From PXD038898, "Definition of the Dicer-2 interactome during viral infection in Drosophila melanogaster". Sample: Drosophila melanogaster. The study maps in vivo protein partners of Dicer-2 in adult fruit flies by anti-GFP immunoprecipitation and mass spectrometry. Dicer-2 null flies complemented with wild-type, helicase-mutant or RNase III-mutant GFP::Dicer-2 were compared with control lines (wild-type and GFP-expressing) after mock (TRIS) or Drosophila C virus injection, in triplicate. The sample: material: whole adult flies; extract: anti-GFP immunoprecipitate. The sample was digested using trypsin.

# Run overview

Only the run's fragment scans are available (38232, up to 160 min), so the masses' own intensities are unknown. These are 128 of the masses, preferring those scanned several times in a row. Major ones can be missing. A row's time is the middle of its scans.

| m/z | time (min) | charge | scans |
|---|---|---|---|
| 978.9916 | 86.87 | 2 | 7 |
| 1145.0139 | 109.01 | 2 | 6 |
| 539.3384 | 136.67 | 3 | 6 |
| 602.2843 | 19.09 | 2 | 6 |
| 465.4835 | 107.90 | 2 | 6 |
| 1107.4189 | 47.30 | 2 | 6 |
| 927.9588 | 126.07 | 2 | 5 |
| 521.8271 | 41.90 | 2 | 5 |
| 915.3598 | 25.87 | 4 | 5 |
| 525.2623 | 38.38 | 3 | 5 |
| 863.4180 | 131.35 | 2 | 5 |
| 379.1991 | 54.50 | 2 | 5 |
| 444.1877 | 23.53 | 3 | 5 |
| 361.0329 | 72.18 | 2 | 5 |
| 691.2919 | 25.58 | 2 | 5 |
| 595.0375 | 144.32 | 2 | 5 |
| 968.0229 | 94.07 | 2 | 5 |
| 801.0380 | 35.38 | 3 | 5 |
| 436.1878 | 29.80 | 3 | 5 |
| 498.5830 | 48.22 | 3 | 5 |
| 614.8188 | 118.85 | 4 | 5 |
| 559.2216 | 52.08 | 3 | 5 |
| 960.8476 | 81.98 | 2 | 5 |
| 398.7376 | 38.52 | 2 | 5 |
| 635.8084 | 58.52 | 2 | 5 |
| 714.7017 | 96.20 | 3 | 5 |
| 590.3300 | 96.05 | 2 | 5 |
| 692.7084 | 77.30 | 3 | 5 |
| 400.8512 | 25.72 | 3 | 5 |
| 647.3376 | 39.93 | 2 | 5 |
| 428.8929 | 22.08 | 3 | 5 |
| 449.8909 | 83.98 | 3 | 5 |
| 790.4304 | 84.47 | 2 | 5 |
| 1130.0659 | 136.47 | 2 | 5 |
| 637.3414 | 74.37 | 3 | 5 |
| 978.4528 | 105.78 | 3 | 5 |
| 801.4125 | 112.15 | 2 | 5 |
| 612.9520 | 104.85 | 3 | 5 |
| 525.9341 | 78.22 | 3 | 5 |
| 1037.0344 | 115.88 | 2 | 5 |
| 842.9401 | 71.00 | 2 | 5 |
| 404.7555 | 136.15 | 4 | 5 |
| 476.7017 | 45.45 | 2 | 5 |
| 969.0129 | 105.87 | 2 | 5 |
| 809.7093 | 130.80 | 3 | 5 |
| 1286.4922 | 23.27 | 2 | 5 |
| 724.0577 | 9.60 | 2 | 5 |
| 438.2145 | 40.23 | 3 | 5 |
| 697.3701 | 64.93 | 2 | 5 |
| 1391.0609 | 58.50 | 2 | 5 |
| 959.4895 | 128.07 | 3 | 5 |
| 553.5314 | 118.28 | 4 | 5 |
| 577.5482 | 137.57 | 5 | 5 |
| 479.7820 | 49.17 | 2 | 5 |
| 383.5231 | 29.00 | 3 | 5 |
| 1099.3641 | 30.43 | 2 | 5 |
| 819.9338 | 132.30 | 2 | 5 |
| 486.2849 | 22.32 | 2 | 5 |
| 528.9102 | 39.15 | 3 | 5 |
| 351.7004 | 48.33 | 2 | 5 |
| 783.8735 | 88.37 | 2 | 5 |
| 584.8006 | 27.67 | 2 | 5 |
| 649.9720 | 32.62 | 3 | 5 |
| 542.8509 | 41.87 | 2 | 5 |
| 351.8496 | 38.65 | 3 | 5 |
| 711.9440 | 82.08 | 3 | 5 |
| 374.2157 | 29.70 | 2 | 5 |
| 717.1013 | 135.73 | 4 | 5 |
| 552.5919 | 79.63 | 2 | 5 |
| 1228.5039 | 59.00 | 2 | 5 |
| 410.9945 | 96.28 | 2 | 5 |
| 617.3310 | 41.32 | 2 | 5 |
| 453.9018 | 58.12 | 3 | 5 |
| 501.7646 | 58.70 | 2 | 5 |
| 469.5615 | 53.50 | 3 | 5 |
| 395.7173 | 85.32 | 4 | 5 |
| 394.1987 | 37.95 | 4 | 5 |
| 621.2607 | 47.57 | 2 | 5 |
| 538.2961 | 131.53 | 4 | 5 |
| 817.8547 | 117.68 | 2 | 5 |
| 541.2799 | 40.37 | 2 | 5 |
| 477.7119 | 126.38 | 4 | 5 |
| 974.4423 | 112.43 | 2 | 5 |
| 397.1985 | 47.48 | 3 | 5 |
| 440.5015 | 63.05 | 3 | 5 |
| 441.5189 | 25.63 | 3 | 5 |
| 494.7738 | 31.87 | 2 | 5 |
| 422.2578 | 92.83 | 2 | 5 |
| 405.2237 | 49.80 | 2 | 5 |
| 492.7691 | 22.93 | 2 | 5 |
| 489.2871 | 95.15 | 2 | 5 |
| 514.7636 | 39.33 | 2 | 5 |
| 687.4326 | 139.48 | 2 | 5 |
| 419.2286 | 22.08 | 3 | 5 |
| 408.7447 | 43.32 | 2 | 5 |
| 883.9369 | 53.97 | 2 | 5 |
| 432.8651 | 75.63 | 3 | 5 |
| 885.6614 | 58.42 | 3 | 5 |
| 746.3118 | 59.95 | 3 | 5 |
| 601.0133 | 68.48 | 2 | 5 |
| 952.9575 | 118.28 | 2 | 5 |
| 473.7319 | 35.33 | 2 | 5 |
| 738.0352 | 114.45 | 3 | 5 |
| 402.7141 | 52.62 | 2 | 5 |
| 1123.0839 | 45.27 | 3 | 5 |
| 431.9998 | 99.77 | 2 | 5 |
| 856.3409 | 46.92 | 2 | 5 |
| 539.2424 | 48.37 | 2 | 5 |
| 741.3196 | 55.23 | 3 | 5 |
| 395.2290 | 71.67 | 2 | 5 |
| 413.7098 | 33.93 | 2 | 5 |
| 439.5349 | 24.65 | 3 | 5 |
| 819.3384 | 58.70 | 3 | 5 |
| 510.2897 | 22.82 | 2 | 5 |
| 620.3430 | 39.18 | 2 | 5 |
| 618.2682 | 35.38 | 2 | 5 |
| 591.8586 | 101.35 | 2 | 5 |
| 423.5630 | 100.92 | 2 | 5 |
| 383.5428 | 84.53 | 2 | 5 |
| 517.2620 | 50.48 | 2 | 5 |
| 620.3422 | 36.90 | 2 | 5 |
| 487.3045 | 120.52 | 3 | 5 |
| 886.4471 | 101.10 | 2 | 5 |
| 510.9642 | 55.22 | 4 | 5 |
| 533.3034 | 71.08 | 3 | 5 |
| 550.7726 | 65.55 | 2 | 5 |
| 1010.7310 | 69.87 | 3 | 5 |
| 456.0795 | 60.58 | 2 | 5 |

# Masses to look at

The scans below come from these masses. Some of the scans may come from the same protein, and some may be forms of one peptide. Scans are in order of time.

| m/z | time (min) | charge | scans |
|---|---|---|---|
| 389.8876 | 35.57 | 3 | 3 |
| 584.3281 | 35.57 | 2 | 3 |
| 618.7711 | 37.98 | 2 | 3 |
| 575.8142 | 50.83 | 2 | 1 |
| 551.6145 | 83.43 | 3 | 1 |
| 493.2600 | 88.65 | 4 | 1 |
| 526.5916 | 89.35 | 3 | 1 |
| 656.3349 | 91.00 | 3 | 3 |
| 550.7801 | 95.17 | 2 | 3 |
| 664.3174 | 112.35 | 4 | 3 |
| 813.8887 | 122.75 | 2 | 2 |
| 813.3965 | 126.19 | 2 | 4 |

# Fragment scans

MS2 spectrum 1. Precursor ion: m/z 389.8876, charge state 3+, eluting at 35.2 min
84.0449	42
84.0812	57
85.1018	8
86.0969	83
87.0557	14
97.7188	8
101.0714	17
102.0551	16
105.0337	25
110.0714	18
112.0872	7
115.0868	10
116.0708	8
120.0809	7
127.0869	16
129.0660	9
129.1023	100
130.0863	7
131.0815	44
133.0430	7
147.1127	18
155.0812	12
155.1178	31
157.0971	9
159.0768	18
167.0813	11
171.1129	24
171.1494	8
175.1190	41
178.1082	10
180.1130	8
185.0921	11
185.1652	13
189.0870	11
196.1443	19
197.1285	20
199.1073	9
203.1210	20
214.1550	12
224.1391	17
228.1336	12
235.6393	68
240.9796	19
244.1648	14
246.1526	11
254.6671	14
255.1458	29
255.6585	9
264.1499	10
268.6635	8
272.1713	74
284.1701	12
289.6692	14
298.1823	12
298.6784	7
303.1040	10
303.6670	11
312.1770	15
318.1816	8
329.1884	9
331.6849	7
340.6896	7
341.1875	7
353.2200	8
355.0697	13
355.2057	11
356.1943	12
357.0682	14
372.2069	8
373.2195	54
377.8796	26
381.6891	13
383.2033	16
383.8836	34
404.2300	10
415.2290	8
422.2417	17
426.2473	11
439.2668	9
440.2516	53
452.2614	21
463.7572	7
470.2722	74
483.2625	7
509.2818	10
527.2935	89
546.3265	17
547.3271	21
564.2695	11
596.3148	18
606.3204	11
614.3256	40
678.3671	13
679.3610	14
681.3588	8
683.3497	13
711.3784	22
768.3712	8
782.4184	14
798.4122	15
First choice: QLKSPSGPTPR
Confidence in the match: high, 99%
Also possible: none in contention
Source protein: LD47970p (anon-WO0172774.58, Q9VTZ7)
Fragment matches: y1 = 175.1190, y2 = 272.1713, y3 = 373.2195, y4 = 470.2722, y4^2 = 235.6393, y5 = 527.2935, y5^2 = 264.1499, y6 = 614.3256, y7 = 711.3784, y7^2 = 356.1943, y8 = 798.4122, y9^2 = 463.7572, y2-NH3 = 255.1458, y3-H2O = 355.2057, y3-H2O^2 = 178.1082, y4-H2O = 452.2614, y5-H2O = 509.2818, y6-H2O = 596.3148, b2-H2O = 224.1391, b3-NH3 = 353.2200, b4-H2O = 439.2668, b4-NH3 = 440.2516, b5-H2O^2 = 268.6635, b6-H2O^2 = 312.1770, b7-NH3 = 681.3588, b7-H2O^2 = 340.6896, a1 = 101.0714, a2 = 214.1550, p-H2O^3 = 383.8836, internal GP-CO = 127.0869, internal GP = 155.0812, internal SP-CO = 157.0971, internal SP-H2O = 167.0813, internal PT-CO = 171.1129, internal SP = 185.0921, internal PT = 199.1073, imm(Q-NH3) = 84.0449, imm(K-NH3) = 84.0812, imm(L/I) = 86.0969, imm(R-NH3) = 112.0872

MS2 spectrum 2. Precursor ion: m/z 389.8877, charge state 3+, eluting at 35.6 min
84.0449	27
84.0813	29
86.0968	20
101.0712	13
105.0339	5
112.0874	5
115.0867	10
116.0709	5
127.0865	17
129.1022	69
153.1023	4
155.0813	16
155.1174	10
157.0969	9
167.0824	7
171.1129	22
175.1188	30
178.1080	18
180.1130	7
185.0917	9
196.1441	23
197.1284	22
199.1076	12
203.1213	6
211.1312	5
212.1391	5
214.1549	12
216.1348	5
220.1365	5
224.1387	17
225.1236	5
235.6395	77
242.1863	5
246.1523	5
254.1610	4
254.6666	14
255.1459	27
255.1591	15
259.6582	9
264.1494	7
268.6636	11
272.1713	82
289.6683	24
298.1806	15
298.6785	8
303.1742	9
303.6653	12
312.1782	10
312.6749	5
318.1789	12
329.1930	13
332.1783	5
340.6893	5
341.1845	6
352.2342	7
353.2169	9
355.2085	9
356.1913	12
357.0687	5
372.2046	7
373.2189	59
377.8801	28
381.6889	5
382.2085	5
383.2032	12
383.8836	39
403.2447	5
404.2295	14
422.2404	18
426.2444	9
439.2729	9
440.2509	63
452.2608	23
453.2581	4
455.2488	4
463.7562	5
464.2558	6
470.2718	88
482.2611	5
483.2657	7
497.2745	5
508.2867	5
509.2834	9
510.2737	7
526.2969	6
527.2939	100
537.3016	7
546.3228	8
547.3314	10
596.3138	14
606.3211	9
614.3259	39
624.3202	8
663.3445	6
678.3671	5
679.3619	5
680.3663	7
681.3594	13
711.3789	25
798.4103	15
Same precursor as scan 1 and at about the same time. Shared peaks include that scan's y4^2, y5, y5^2, y6, y7, y7^2, y8 and y9^2.
First choice: QLKSPSGPTPR
Confidence in the match: high, 99%
Also possible: none in contention
Source protein: LD47970p (anon-WO0172774.58, Q9VTZ7)
Fragment matches: y1 = 175.1188, y2 = 272.1713, y3 = 373.2189, y4 = 470.2718, y4^2 = 235.6395, y5 = 527.2939, y5^2 = 264.1494, y6 = 614.3259, y7 = 711.3789, y7^2 = 356.1913, y8 = 798.4103, y9^2 = 463.7562, b10^2 = 497.2745, y2-H2O = 254.1610, y2-NH3 = 255.1459, y3-H2O = 355.2085, y3-H2O^2 = 178.1080, y4-H2O = 452.2608, y5-H2O = 509.2834, y6-H2O = 596.3138, b2-H2O = 224.1387, b2-NH3 = 225.1236, b3-H2O = 352.2342, b3-NH3 = 353.2169, b4-NH3 = 440.2509, b4-H2O^2 = 220.1365, b5-NH3 = 537.3016, b5-H2O^2 = 268.6636, b6-H2O^2 = 312.1782, b6-NH3^2 = 312.6749, b7-H2O = 680.3663, b7-NH3 = 681.3594, b7-H2O^2 = 340.6893, b7-NH3^2 = 341.1845, a1 = 101.0712, a2 = 214.1549, p-H2O^3 = 383.8836, internal GP-CO = 127.0865, internal GP = 155.0813, internal SP-CO = 157.0969, internal SP-H2O = 167.0824, internal PT-CO = 171.1129, internal SP = 185.0917, internal PT = 199.1076, internal KS = 216.1348, internal LK = 242.1863, imm(Q-NH3) = 84.0449, imm(K-NH3) = 84.0813, imm(L/I) = 86.0968, imm(R-NH3) = 112.0874, y9^2 M+1 = 464.2558

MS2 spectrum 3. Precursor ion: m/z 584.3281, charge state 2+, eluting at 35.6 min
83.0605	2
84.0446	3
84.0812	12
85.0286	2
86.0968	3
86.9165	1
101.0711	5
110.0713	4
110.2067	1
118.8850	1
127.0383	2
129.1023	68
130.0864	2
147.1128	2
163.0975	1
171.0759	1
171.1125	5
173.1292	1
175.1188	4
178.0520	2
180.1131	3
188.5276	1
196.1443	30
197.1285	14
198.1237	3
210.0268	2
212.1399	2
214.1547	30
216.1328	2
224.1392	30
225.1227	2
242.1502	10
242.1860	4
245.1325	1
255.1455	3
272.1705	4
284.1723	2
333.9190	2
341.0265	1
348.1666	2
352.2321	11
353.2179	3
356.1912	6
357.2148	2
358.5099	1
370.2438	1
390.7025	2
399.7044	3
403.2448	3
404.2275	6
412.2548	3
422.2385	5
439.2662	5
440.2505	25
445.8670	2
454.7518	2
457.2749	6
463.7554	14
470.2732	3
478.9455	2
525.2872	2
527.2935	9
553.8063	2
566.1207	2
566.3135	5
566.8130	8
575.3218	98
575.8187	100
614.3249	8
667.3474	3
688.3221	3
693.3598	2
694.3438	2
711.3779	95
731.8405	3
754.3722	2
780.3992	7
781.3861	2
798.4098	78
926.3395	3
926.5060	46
The same neutral mass as scan 2, at another charge and at about the same time. Recurring here: scan 2's y2, y4, y5, y6, y7, y7^2, y8 and y9^2.
First choice: QLKSPSGPTPR
Confidence in the match: high, 99%
Also possible: none in contention
Source protein: LD47970p (anon-WO0172774.58, Q9VTZ7)
Fragment matches: y1 = 175.1188, y2 = 272.1705, y4 = 470.2732, y5 = 527.2935, y6 = 614.3249, y7 = 711.3779, y7^2 = 356.1912, y8 = 798.4098, y8^2 = 399.7044, y9 = 926.5060, y9^2 = 463.7554, b2 = 242.1502, b3 = 370.2438, b4 = 457.2749, y2-NH3 = 255.1455, y7-H2O = 693.3598, y7-NH3 = 694.3438, y8-H2O = 780.3992, y8-NH3 = 781.3861, y8-H2O^2 = 390.7025, y9-H2O^2 = 454.7518, b2-H2O = 224.1392, b2-NH3 = 225.1227, b3-H2O = 352.2321, b3-NH3 = 353.2179, b4-H2O = 439.2662, b4-NH3 = 440.2505, a1 = 101.0711, a2 = 214.1547, p-H2O^2 = 575.3218, p-NH3^2 = 575.8187, internal KS-H2O = 198.1237, internal KS = 216.1328, internal LK = 242.1860, imm(Q-NH3) = 84.0446, imm(K-NH3) = 84.0812, imm(L/I) = 86.0968

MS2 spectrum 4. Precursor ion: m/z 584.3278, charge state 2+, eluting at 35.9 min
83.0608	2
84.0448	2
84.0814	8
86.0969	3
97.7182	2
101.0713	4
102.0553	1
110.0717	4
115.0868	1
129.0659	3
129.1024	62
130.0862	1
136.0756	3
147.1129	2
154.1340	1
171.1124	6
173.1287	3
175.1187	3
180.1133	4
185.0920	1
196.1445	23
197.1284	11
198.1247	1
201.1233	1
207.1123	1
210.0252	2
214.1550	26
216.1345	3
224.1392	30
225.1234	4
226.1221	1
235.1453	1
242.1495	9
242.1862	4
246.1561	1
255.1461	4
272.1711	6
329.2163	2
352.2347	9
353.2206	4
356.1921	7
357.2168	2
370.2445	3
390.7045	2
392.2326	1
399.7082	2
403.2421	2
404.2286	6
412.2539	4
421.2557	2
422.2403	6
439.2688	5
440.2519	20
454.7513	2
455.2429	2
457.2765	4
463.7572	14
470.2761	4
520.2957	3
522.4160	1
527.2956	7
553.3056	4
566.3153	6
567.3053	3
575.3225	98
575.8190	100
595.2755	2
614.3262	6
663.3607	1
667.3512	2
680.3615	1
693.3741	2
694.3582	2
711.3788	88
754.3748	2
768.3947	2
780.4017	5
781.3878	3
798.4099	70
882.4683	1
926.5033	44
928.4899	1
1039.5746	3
Same neutral mass as scan 1, in a different charge state. The peaks in common include that scan's y2, y4, y5, y6, y7, y7^2, y8 and y9^2.
First choice: QLKSPSGPTPR
Confidence in the match: high, 99%
Also possible: none in contention
Source protein: LD47970p (anon-WO0172774.58, Q9VTZ7)
Fragment matches: y1 = 175.1187, y2 = 272.1711, y4 = 470.2761, y5 = 527.2956, y6 = 614.3262, y7 = 711.3788, y7^2 = 356.1921, y8 = 798.4099, y8^2 = 399.7082, y9 = 926.5033, y9^2 = 463.7572, y10^2 = 520.2957, b2 = 242.1495, b3 = 370.2445, b4 = 457.2765, y2-NH3 = 255.1461, y8-H2O = 780.4017, y8-NH3 = 781.3878, y8-H2O^2 = 390.7045, y9-H2O^2 = 454.7513, y9-NH3^2 = 455.2429, b2-H2O = 224.1392, b2-NH3 = 225.1234, b3-H2O = 352.2347, b3-NH3 = 353.2206, b4-H2O = 439.2688, b4-NH3 = 440.2519, a1 = 101.0713, a2 = 214.1550, p-H2O^2 = 575.3225, p-NH3^2 = 575.8190, internal SP = 185.0920, internal KS-H2O = 198.1247, internal KS = 216.1345, internal LK = 242.1862, internal LKS = 329.2163, imm(Q-NH3) = 84.0448, imm(K-NH3) = 84.0814, imm(L/I) = 86.0969

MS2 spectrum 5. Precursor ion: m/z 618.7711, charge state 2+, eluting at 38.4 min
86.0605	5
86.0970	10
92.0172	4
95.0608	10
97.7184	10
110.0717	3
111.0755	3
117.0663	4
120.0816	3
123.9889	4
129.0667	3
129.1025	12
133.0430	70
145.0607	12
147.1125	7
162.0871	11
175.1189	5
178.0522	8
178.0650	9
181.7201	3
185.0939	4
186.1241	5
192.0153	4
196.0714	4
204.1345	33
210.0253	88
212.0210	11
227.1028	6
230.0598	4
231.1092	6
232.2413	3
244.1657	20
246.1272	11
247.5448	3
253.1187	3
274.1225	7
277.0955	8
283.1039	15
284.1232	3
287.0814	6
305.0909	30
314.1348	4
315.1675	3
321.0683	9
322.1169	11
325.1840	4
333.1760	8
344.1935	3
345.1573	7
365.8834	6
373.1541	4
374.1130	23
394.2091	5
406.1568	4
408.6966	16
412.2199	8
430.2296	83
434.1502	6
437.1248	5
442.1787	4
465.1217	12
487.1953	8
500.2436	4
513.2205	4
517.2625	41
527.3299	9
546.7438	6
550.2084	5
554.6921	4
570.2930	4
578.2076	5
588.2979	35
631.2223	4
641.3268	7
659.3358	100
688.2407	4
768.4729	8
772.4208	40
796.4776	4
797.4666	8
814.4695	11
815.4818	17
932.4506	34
First choice: SGC[Carbamidomethyl]C[Carbamidomethyl]IAASPEGK
Confidence in the match: high, 99%
Also possible: none in contention
Source protein: LD47970p (anon-WO0172774.58, Q9VTZ7)
Fragment matches: y1 = 147.1125, y2 = 204.1345, y3 = 333.1760, y4 = 430.2296, y5 = 517.2625, y6 = 588.2979, y7 = 659.3358, y8 = 772.4208, y9 = 932.4506, y10^2 = 546.7438, b2 = 145.0607, b3 = 305.0909, b4 = 465.1217, b5 = 578.2076, y1-H2O = 129.1025, y2-H2O = 186.1241, y3-H2O = 315.1675, y4-H2O = 412.2199, y6-H2O = 570.2930, y7-H2O = 641.3268, b3-H2O = 287.0814, a2 = 117.0663, a3 = 277.0955, a4 = 437.1248, a5 = 550.2084, internal SP = 185.0939, internal PE = 227.1028, internal C[Carbamidomethyl]I-CO = 246.1272, internal C[Carbamidomethyl]I = 274.1225, internal PEG = 284.1232, internal SPE = 314.1348, internal C[Carbamidomethyl]C[Carbamidomethyl] = 321.0683, internal C[Carbamidomethyl]IA = 345.1573, internal C[Carbamidomethyl]C[Carbamidomethyl]I = 434.1502, imm(L/I) = 86.0970, imm(C(cam)) = 133.0430

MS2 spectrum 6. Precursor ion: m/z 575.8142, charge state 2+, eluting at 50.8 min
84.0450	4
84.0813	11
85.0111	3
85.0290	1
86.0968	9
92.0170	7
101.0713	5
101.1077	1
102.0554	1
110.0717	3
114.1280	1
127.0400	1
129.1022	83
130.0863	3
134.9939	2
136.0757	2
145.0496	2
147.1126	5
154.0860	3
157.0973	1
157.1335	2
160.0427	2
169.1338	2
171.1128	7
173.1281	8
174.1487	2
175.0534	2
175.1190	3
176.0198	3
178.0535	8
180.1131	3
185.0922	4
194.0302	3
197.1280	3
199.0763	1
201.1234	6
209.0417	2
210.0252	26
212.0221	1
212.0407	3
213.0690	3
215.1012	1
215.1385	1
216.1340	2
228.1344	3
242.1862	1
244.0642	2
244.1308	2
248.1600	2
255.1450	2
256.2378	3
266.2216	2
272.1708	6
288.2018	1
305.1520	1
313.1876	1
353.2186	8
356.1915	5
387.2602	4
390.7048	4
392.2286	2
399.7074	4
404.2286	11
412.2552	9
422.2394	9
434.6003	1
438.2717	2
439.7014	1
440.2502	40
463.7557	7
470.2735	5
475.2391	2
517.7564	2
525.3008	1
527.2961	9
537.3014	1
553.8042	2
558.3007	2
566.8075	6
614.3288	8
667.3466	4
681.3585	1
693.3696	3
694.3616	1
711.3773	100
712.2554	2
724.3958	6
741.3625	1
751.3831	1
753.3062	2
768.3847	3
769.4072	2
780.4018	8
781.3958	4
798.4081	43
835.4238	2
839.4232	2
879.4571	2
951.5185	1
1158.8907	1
Relative to scan 1, this peptide measures about 17.03 Da lighter. Recurring here: that scan's y2, y4, y5, y6, y7, y7^2, y8 and y9^2.
First choice: [Gln->pyro-Glu]-QLKSPSGPTPR
Confidence in the match: high, 99%
Also possible: none in contention
Source protein: LD47970p (anon-WO0172774.58, Q9VTZ7)
Fragment matches: y1 = 175.1190, y2 = 272.1708, y4 = 470.2735, y5 = 527.2961, y6 = 614.3288, y7 = 711.3773, y7^2 = 356.1915, y8 = 798.4081, y8^2 = 399.7074, y9^2 = 463.7557, b3 = 353.2186, b4 = 440.2502, b5 = 537.3014, b7 = 681.3585, b9 = 879.4571, y2-NH3 = 255.1450, y7-H2O = 693.3696, y7-NH3 = 694.3616, y8-H2O = 780.4018, y8-NH3 = 781.3958, y8-H2O^2 = 390.7048, b4-H2O = 422.2394, a1 = 84.0450, a2 = 197.1280, a4 = 412.2552, p-H2O^2 = 566.8075, internal SP-CO = 157.0973, internal SP = 185.0922, internal KS = 216.1340, internal LK = 242.1862, internal KSP = 313.1876, imm(K-NH3) = 84.0813, imm(L/I) = 86.0968, imm(Q) = 101.0713, imm(K) = 101.1077

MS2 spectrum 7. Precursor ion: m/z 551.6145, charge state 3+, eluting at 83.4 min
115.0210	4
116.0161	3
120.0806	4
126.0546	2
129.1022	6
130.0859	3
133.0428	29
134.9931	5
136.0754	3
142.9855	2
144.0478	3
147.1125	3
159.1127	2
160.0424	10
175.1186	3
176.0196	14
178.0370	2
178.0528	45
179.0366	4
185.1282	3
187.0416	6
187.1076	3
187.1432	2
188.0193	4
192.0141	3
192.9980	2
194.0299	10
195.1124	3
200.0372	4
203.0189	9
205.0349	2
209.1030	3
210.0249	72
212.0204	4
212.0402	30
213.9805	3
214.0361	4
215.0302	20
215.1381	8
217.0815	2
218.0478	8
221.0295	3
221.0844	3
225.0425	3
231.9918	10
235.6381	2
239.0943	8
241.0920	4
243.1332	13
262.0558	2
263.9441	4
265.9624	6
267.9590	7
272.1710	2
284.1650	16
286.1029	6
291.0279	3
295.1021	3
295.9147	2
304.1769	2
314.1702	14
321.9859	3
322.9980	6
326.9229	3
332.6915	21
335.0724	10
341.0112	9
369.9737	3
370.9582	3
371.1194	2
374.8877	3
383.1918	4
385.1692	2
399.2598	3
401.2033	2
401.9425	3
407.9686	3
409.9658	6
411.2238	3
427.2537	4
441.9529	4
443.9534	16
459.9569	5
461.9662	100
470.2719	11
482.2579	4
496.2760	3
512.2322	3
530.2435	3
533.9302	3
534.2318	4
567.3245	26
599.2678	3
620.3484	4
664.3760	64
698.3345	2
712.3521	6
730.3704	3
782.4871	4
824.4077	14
First choice: IEAISESVC[Carbamidomethyl]PPPTPR
Confidence in the match: high, 99%
Also possible: none in contention
Source protein: LD47970p (anon-WO0172774.58, Q9VTZ7)
Fragment matches: y1 = 175.1186, y2 = 272.1710, y4 = 470.2719, y4^2 = 235.6381, y5 = 567.3245, y5^2 = 284.1650, y6 = 664.3760, y6^2 = 332.6915, y7 = 824.4077, b2 = 243.1332, b3 = 314.1702, b4 = 427.2537, b5-H2O = 496.2760, b7-H2O = 712.3521, a2 = 215.1381, a4 = 399.2598, internal EAIS = 401.2033, imm(C(cam)) = 133.0428

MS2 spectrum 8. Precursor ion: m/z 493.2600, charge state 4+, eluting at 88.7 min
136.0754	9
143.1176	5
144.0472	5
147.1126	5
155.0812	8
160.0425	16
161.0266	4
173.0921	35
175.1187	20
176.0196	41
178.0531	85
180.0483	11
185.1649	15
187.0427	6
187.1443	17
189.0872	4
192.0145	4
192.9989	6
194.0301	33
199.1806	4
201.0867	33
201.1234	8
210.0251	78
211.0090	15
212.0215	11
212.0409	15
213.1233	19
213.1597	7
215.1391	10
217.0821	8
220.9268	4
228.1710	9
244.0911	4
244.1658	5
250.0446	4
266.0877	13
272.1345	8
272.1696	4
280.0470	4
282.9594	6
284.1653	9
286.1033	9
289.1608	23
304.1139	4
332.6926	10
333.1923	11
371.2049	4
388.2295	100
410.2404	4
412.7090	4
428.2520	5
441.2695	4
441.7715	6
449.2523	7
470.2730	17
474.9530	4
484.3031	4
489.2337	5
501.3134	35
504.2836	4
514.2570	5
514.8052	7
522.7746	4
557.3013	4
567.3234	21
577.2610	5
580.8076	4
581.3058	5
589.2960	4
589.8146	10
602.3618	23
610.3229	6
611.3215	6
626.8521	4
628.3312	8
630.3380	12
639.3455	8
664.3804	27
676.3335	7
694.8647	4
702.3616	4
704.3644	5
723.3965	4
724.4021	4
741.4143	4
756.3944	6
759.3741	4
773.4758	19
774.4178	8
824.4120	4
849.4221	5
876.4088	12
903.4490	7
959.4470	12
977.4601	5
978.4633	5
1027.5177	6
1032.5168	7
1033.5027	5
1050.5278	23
First choice: EGKIEAISESVC[Carbamidomethyl]PPPTPR as its M+3 isotope
Confidence in the match: fairly high, 90%
Also possible: none in contention
Source protein: LD47970p (anon-WO0172774.58, Q9VTZ7)
Fragment matches: y1 = 175.1187, y2 = 272.1696, y4 = 470.2730, y5 = 567.3234, y5^2 = 284.1653, y6 = 664.3804, y6^2 = 332.6926, y7 = 824.4120, y7^2 = 412.7090, b4 = 428.2520, b5 = 557.3013, b6 = 628.3312, b7 = 741.4143, b7^2 = 371.2049, b4-H2O = 410.2404, b6-H2O = 610.3229, b7-H2O = 723.3965, b10-NH3^2 = 514.2570, y6^2 M+1 = 333.1923, b6-H2O M+1 = 611.3215, b7-H2O M+1 = 724.4021

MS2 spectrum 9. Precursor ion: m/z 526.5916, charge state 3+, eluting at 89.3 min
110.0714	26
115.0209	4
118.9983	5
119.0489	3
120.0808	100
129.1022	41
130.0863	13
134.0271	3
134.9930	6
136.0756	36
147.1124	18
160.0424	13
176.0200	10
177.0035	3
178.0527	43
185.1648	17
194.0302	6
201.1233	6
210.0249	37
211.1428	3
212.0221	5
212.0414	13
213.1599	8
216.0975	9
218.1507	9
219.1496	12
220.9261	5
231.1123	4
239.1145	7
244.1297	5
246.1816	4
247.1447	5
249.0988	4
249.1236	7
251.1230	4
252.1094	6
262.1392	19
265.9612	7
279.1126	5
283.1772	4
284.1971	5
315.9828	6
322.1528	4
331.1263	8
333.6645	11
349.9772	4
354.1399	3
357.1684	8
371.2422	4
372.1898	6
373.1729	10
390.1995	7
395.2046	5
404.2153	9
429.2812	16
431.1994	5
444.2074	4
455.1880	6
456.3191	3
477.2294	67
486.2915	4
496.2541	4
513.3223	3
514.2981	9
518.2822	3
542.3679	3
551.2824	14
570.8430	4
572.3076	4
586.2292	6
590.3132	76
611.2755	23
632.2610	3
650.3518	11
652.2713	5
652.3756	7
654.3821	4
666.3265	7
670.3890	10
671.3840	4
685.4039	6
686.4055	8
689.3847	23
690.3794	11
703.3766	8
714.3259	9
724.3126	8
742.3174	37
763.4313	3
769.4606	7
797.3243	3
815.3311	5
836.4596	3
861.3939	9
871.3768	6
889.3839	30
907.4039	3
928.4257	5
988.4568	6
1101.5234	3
First choice: GVTHTDMFVLSQDK
Confidence in the match: high, 99%
Also possible: none in contention
Source protein: LD47970p (anon-WO0172774.58, Q9VTZ7)
Fragment matches: y1 = 147.1124, y2 = 262.1392, y3 = 390.1995, y4 = 477.2294, y4^2 = 239.1145, y5 = 590.3132, y6 = 689.3847, y7 = 836.4596, b4 = 395.2046, b5 = 496.2541, b6 = 611.2755, b7 = 742.3174, b8 = 889.3839, b9 = 988.4568, b10 = 1101.5234, b10^2 = 551.2824, y1-NH3 = 130.0863, y2-H2O = 244.1297, y3-H2O = 372.1898, y3-NH3 = 373.1729, y5-H2O = 572.3076, y6-H2O = 671.3840, b7-H2O = 724.3126, b8-H2O = 871.3768, a2 = 129.1022, a7 = 714.3259, a8 = 861.3939, internal VL-CO = 185.1648, internal VT = 201.1233, internal VL = 213.1599, internal SQ = 216.0975, internal FV-CO = 219.1496, internal FV = 247.1447, internal SQD = 331.1263, internal HTD = 354.1399, internal LSQD = 444.2074, internal THTD = 455.1880, imm(H) = 110.0714, imm(F) = 120.0808

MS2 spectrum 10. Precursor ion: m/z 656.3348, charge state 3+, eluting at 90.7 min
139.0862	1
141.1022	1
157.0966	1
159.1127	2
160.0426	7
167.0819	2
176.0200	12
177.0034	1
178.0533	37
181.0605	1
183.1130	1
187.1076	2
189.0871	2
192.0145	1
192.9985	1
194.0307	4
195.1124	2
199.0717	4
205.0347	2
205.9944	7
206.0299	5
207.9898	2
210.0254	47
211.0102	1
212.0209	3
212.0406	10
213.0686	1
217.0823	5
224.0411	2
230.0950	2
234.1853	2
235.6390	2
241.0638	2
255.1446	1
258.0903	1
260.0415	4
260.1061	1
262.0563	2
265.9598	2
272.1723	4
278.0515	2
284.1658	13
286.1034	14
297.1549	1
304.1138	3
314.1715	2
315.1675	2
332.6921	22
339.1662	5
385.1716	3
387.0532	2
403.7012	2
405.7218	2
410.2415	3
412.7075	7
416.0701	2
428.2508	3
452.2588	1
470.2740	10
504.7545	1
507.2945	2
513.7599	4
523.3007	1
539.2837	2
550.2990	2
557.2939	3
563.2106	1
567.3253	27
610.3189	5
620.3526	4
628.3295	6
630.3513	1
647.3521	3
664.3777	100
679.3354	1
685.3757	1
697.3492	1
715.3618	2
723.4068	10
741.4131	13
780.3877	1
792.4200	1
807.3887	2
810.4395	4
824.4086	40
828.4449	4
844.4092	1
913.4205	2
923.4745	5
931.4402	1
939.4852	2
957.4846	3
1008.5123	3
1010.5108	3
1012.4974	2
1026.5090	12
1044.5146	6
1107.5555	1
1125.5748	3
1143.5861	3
Compared with scan 7, the neutral mass is about 314.16 Da heavier. Shared peaks include scan 7's y2, y4, y4^2, y5, y5^2, y6, y6^2 and y7. Moved by the same mass: that scan's b2 to 557.2939 (b5 here), b3 to 628.3295 (b6 here), b4 to 741.4131 (b7 here).
First choice: EGKIEAISESVC[Carbamidomethyl]PPPTPR
Confidence in the match: high, 99%
Also possible: none in contention
Source protein: LD47970p (anon-WO0172774.58, Q9VTZ7)
Fragment matches: y2 = 272.1723, y4 = 470.2740, y4^2 = 235.6390, y5 = 567.3253, y5^2 = 284.1658, y6 = 664.3777, y6^2 = 332.6921, y7 = 824.4086, y7^2 = 412.7075, y8 = 923.4745, y9 = 1010.5108, b3 = 315.1675, b4 = 428.2508, b5 = 557.2939, b6 = 628.3295, b7 = 741.4131, b8 = 828.4449, b9 = 957.4846, b10 = 1044.5146, b11 = 1143.5861, y2-NH3 = 255.1446, y4-H2O = 452.2588, y5-NH3 = 550.2990, y6-NH3 = 647.3521, y7-NH3 = 807.3887, y7-H2O^2 = 403.7012, y13-NH3^2 = 697.3492, b3-H2O = 297.1549, b4-H2O = 410.2415, b5-H2O = 539.2837, b6-H2O = 610.3189, b7-H2O = 723.4068, b8-H2O = 810.4395, b8-H2O^2 = 405.7218, b9-H2O = 939.4852, b10-H2O = 1026.5090, b10-H2O^2 = 513.7599, b11-H2O = 1125.5748, internal SV-CO = 159.1127, internal SV = 187.1076, internal SE-CO = 189.0871, internal PP = 195.1124, internal SE-H2O = 199.0717, internal SE = 217.0823, internal C[Carbamidomethyl]P-CO = 230.0950, internal C[Carbamidomethyl]P = 258.0903, internal VC[Carbamidomethyl] = 260.1061, internal SES-H2O = 286.1034, internal SES = 304.1138, internal IEA = 314.1715

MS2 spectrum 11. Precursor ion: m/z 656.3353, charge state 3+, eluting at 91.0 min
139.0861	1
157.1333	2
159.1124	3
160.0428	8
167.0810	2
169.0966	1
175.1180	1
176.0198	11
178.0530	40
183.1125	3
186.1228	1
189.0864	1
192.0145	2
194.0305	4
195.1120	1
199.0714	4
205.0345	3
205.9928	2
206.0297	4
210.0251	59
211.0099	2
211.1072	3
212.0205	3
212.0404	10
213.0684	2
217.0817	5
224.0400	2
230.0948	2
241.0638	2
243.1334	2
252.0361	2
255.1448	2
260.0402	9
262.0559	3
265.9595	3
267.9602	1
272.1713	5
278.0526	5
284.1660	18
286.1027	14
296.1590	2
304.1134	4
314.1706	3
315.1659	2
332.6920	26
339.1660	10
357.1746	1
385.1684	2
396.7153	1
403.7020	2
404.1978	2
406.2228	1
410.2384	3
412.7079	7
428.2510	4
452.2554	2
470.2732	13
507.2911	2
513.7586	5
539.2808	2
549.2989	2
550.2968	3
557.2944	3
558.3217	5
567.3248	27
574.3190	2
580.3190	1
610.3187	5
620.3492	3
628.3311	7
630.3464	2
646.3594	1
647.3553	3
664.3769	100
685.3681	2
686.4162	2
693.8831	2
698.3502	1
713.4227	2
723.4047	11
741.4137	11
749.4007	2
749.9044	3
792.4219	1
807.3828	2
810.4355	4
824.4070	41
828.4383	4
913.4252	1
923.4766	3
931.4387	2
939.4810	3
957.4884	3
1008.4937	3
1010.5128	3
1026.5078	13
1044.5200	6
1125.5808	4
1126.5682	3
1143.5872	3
The same precursor as scan 10 and at about the same time. The peaks in common include that scan's y5, y5^2, y6, y6^2, y7, y7^2, y8 and y9.
First choice: EGKIEAISESVC[Carbamidomethyl]PPPTPR
Confidence in the match: high, 99%
Also possible: none in contention
Source protein: LD47970p (anon-WO0172774.58, Q9VTZ7)
Fragment matches: y1 = 175.1180, y2 = 272.1713, y4 = 470.2732, y5 = 567.3248, y5^2 = 284.1660, y6 = 664.3769, y6^2 = 332.6920, y7 = 824.4070, y7^2 = 412.7079, y8 = 923.4766, y9 = 1010.5128, b3 = 315.1659, b4 = 428.2510, b5 = 557.2944, b6 = 628.3311, b7 = 741.4137, b8 = 828.4383, b9 = 957.4884, b10 = 1044.5200, b11 = 1143.5872, y2-NH3 = 255.1448, y5-NH3 = 550.2968, y6-NH3 = 647.3553, y7-NH3 = 807.3828, y7-H2O^2 = 403.7020, y7-NH3^2 = 404.1978, b4-H2O = 410.2384, b5-H2O = 539.2808, b6-H2O = 610.3187, b7-H2O = 723.4047, b8-H2O = 810.4355, b9-H2O = 939.4810, b10-H2O = 1026.5078, b10-H2O^2 = 513.7586, b11-H2O = 1125.5808, b11-NH3 = 1126.5682, a7 = 713.4227, internal GK = 186.1228, internal SE-CO = 189.0864, internal PP = 195.1120, internal SE-H2O = 199.0714, internal SE = 217.0817, internal IE = 243.1334, internal SES-H2O = 286.1027, internal PPT = 296.1590, internal SES = 304.1134, internal IEA = 314.1706

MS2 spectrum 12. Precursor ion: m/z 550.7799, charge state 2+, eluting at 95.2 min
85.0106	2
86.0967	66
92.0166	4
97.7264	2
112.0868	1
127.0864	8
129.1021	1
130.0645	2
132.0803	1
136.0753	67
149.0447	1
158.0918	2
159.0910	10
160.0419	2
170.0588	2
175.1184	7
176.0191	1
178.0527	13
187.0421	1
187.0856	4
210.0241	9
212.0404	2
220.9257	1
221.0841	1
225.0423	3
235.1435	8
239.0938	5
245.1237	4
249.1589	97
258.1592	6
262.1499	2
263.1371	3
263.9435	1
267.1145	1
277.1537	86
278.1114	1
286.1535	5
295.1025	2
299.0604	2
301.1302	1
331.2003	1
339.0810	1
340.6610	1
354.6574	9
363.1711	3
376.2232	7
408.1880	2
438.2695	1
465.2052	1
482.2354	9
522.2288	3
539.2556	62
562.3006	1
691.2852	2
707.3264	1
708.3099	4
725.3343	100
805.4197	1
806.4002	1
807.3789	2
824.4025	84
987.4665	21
First choice: IYVWGGYSR
Confidence in the match: high, 99%
Also possible: none in contention
Source protein: LD47970p (anon-WO0172774.58, Q9VTZ7)
Fragment matches: y1 = 175.1184, y2 = 262.1499, y4 = 482.2354, y5 = 539.2556, y6 = 725.3343, y6^2 = 363.1711, y7 = 824.4025, y8 = 987.4665, b2 = 277.1537, b3 = 376.2232, b4 = 562.3006, y1-NH3 = 158.0918, y2-NH3 = 245.1237, y3-NH3 = 408.1880, y4-NH3 = 465.2052, y5-NH3 = 522.2288, y6-H2O = 707.3264, y6-NH3 = 708.3099, y6-NH3^2 = 354.6574, y7-NH3 = 807.3789, a2 = 249.1589, internal YV-CO = 235.1435, internal VW-CO = 258.1592, internal YV = 263.1371, internal GGY = 278.1114, internal VW = 286.1535, internal WGG = 301.1302, imm(L/I) = 86.0967, imm(R-NH3) = 112.0868, imm(Y) = 136.0753, imm(W) = 159.0910

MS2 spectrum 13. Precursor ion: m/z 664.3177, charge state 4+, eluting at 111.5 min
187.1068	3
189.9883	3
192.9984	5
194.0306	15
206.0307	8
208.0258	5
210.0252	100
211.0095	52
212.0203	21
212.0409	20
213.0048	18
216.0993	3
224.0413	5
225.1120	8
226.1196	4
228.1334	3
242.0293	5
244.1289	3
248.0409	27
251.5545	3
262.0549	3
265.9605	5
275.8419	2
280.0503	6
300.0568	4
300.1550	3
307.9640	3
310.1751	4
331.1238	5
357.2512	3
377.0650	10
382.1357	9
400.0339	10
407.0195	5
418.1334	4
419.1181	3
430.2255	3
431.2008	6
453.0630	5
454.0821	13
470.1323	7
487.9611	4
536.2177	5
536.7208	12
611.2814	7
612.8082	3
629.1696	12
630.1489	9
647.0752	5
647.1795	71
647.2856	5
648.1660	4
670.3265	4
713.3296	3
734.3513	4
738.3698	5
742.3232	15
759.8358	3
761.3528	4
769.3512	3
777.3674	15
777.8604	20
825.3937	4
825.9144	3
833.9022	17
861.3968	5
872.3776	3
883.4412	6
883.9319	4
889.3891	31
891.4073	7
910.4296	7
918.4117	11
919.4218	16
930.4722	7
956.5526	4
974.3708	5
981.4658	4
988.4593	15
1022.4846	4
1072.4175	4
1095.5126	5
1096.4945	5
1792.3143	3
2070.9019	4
Compared with scan 9, this peptide measures about 1076.49 Da heavier. The peaks in common include scan 9's b6, b7, b8 and b9. Moved by the same mass, divided by the ion's charge: scan 9's y4^2 to 777.3674 (y14^2 here).
First choice: GVTHTDMFVLSQDKNAGDADNKYK
Confidence in the match: fairly high, 90%
Also possible: none in contention
Source protein: LD47970p (anon-WO0172774.58, Q9VTZ7)
Fragment matches: y2 = 310.1751, y6 = 738.3698, y8 = 910.4296, y9 = 981.4658, y10 = 1095.5126, y14^2 = 777.3674, y15^2 = 833.9022, y16^2 = 883.4412, y18^2 = 1022.4846, b6 = 611.2814, b7 = 742.3232, b8 = 889.3891, b9 = 988.4593, y15-NH3^2 = 825.3937, a8 = 861.3968

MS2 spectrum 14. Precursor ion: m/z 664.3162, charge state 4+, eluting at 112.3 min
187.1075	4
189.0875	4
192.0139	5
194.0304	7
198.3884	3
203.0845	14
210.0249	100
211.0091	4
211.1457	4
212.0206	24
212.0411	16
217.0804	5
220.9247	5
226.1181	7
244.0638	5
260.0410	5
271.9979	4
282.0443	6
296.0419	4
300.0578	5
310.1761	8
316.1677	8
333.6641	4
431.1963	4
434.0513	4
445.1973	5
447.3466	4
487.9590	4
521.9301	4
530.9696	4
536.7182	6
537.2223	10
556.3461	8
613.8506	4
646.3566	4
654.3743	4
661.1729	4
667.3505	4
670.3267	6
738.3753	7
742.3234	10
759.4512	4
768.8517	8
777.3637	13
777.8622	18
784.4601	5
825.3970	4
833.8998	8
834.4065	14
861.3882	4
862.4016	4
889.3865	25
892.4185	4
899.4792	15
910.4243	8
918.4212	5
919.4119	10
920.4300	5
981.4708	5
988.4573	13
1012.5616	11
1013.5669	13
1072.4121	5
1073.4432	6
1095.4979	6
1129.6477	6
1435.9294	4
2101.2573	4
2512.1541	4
Same precursor as scan 13. Shared peaks include scan 13's b9, y2, y6, y8, y9, y10, y14^2 and y15^2.
First choice: GVTHTDMFVLSQDKNAGDADNKYK
Confidence in the match: fairly high, 90%
Also possible: none in contention
Source protein: LD47970p (anon-WO0172774.58, Q9VTZ7)
Fragment matches: y2 = 310.1761, y5 = 667.3505, y6 = 738.3753, y8 = 910.4243, y9 = 981.4708, y10 = 1095.4979, y14^2 = 777.3637, y15^2 = 833.8998, b7 = 742.3234, b8 = 889.3865, b8^2 = 445.1973, b9 = 988.4573, y8-H2O = 892.4185, y14-NH3^2 = 768.8517, y15-NH3^2 = 825.3970, a8 = 861.3882, y14^2 M+1 = 777.8622, y15^2 M+1 = 834.4065

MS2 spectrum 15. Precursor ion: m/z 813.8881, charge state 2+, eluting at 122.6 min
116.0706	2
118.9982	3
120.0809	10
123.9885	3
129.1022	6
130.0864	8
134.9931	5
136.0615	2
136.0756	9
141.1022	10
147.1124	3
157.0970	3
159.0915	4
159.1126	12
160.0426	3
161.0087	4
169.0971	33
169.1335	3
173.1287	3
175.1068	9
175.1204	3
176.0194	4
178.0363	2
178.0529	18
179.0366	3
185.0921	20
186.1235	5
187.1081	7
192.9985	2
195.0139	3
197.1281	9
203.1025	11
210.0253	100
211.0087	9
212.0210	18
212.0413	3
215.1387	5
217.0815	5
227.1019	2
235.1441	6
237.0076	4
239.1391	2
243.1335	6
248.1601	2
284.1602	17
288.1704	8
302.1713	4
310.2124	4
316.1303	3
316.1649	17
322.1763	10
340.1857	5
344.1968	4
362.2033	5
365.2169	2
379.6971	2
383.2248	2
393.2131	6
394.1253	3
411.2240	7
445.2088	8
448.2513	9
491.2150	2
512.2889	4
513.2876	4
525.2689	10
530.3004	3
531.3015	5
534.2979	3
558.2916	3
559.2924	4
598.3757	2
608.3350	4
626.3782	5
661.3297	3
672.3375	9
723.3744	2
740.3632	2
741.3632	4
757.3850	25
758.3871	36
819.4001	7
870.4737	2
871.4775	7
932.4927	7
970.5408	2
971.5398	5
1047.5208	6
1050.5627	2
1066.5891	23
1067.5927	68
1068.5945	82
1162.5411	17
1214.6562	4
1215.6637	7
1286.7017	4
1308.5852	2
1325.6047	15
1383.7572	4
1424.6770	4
First choice: TTVYN[Deamidated]DLFFYNTK
Confidence in the match: high, 99%
Also possible: none in contention
Source protein: LD47970p (anon-WO0172774.58, Q9VTZ7)
Fragment matches: y1 = 147.1124, y2 = 248.1601, y3 = 362.2033, y4 = 525.2689, y5 = 672.3375, y6 = 819.4001, y7 = 932.4927, y8 = 1047.5208, y9 = 1162.5411, y10 = 1325.6047, y11 = 1424.6770, b2 = 203.1025, b3 = 302.1713, y1-H2O = 129.1022, y1-NH3 = 130.0864, y3-H2O = 344.1968, y10-NH3 = 1308.5852, b2-H2O = 185.0921, b3-H2O = 284.1602, a2 = 175.1068, imm(F) = 120.0809, imm(Y) = 136.0756

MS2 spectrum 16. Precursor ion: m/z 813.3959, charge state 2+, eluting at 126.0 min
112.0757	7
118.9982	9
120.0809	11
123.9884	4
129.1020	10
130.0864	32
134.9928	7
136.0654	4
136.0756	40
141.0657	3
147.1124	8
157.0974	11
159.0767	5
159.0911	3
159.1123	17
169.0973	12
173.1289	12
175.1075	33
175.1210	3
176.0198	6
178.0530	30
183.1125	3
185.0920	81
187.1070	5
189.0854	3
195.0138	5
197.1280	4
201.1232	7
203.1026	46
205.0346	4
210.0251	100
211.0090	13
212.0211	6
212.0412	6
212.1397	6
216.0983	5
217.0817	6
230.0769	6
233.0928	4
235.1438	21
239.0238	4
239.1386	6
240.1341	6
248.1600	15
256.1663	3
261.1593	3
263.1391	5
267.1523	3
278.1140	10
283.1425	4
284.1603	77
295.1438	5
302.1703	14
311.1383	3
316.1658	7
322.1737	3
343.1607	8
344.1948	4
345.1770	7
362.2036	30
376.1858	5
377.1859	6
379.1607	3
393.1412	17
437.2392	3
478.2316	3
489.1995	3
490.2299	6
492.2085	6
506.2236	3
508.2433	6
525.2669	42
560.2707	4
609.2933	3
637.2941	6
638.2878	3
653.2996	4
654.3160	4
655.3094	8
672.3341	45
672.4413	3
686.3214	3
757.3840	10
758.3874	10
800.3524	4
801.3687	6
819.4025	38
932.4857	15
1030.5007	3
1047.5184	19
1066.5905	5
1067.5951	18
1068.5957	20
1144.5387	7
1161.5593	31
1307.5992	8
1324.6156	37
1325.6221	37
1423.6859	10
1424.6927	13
Against scan 15, this peptide measures about 0.98 Da lighter. Recurring here: that scan's y1, y2, y3, y4, y5, y6, y7 and y8. Moved by the same mass: scan 15's y9 to 1161.5593, y10 to 1324.6156, y11 to 1423.6859.
First choice: TTVYNDLFFYNTK
Confidence in the match: high, 99%
Also possible: none in contention
Source protein: LD47970p (anon-WO0172774.58, Q9VTZ7)
Fragment matches: y1 = 147.1124, y2 = 248.1600, y3 = 362.2036, y4 = 525.2669, y5 = 672.3341, y6 = 819.4025, y7 = 932.4857, y8 = 1047.5184, y9 = 1161.5593, y10 = 1324.6156, y11 = 1423.6859, b2 = 203.1026, b3 = 302.1703, y1-H2O = 129.1020, y1-NH3 = 130.0864, y3-H2O = 344.1948, y3-NH3 = 345.1770, y4-NH3 = 508.2433, y5-NH3 = 655.3094, y9-NH3 = 1144.5387, y10-NH3 = 1307.5992, b2-H2O = 185.0920, b3-H2O = 284.1603, a2 = 175.1075, internal TV-CO = 173.1289, internal TV-H2O = 183.1125, internal TV = 201.1232, internal NT = 216.0983, internal ND = 230.0769, internal VY-CO = 235.1438, internal LF = 261.1593, internal VY = 263.1391, internal YN = 278.1140, internal FY-CO = 283.1425, internal FF = 295.1438, internal FY = 311.1383, internal NDL = 343.1607, internal DLF = 376.1858, internal YNT = 379.1607, internal YND = 393.1412, internal TVYN = 478.2316, internal NDLF = 490.2299, internal VYND = 492.2085, internal YNDL = 506.2236, imm(F) = 120.0809, imm(Y) = 136.0756, y10 M+1 = 1325.6221, y11 M+1 = 1424.6927

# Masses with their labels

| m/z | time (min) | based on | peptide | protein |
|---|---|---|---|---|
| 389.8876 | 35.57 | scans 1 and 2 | QLKSPSGPTPR | LD47970p (Q9VTZ7) |
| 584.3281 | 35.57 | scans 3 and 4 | QLKSPSGPTPR | LD47970p (Q9VTZ7) |
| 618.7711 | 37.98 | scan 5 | SGC[Carbamidomethyl]C[Carbamidomethyl]IAASPEGK | LD47970p (Q9VTZ7) |
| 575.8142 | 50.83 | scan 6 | [Gln->pyro-Glu]-QLKSPSGPTPR | LD47970p (Q9VTZ7) |
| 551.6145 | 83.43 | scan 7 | IEAISESVC[Carbamidomethyl]PPPTPR | LD47970p (Q9VTZ7) |
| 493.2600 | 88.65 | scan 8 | EGKIEAISESVC[Carbamidomethyl]PPPTPR as its M+3 isotope | LD47970p (Q9VTZ7) |
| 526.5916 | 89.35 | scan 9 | GVTHTDMFVLSQDK | LD47970p (Q9VTZ7) |
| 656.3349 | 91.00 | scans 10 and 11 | EGKIEAISESVC[Carbamidomethyl]PPPTPR | LD47970p (Q9VTZ7) |
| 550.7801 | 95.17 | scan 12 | IYVWGGYSR | LD47970p (Q9VTZ7) |
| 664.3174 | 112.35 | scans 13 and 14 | GVTHTDMFVLSQDKNAGDADNKYK | LD47970p (Q9VTZ7) |
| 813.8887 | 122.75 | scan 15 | TTVYN[Deamidated]DLFFYNTK | LD47970p (Q9VTZ7) |
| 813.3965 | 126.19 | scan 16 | TTVYNDLFFYNTK | LD47970p (Q9VTZ7) |

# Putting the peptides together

- Scans 1, 2, 3, 4, 5, 6, 7, 8, 9, 10, 11, 12, 13, 14, 15 and 16: 8 peptides of LD47970p (anon-WO0172774.58, Q9VTZ7). These scans cover residues 52-69, 96-108, 114-124, 238-258 and 268-291 of its 509 residues.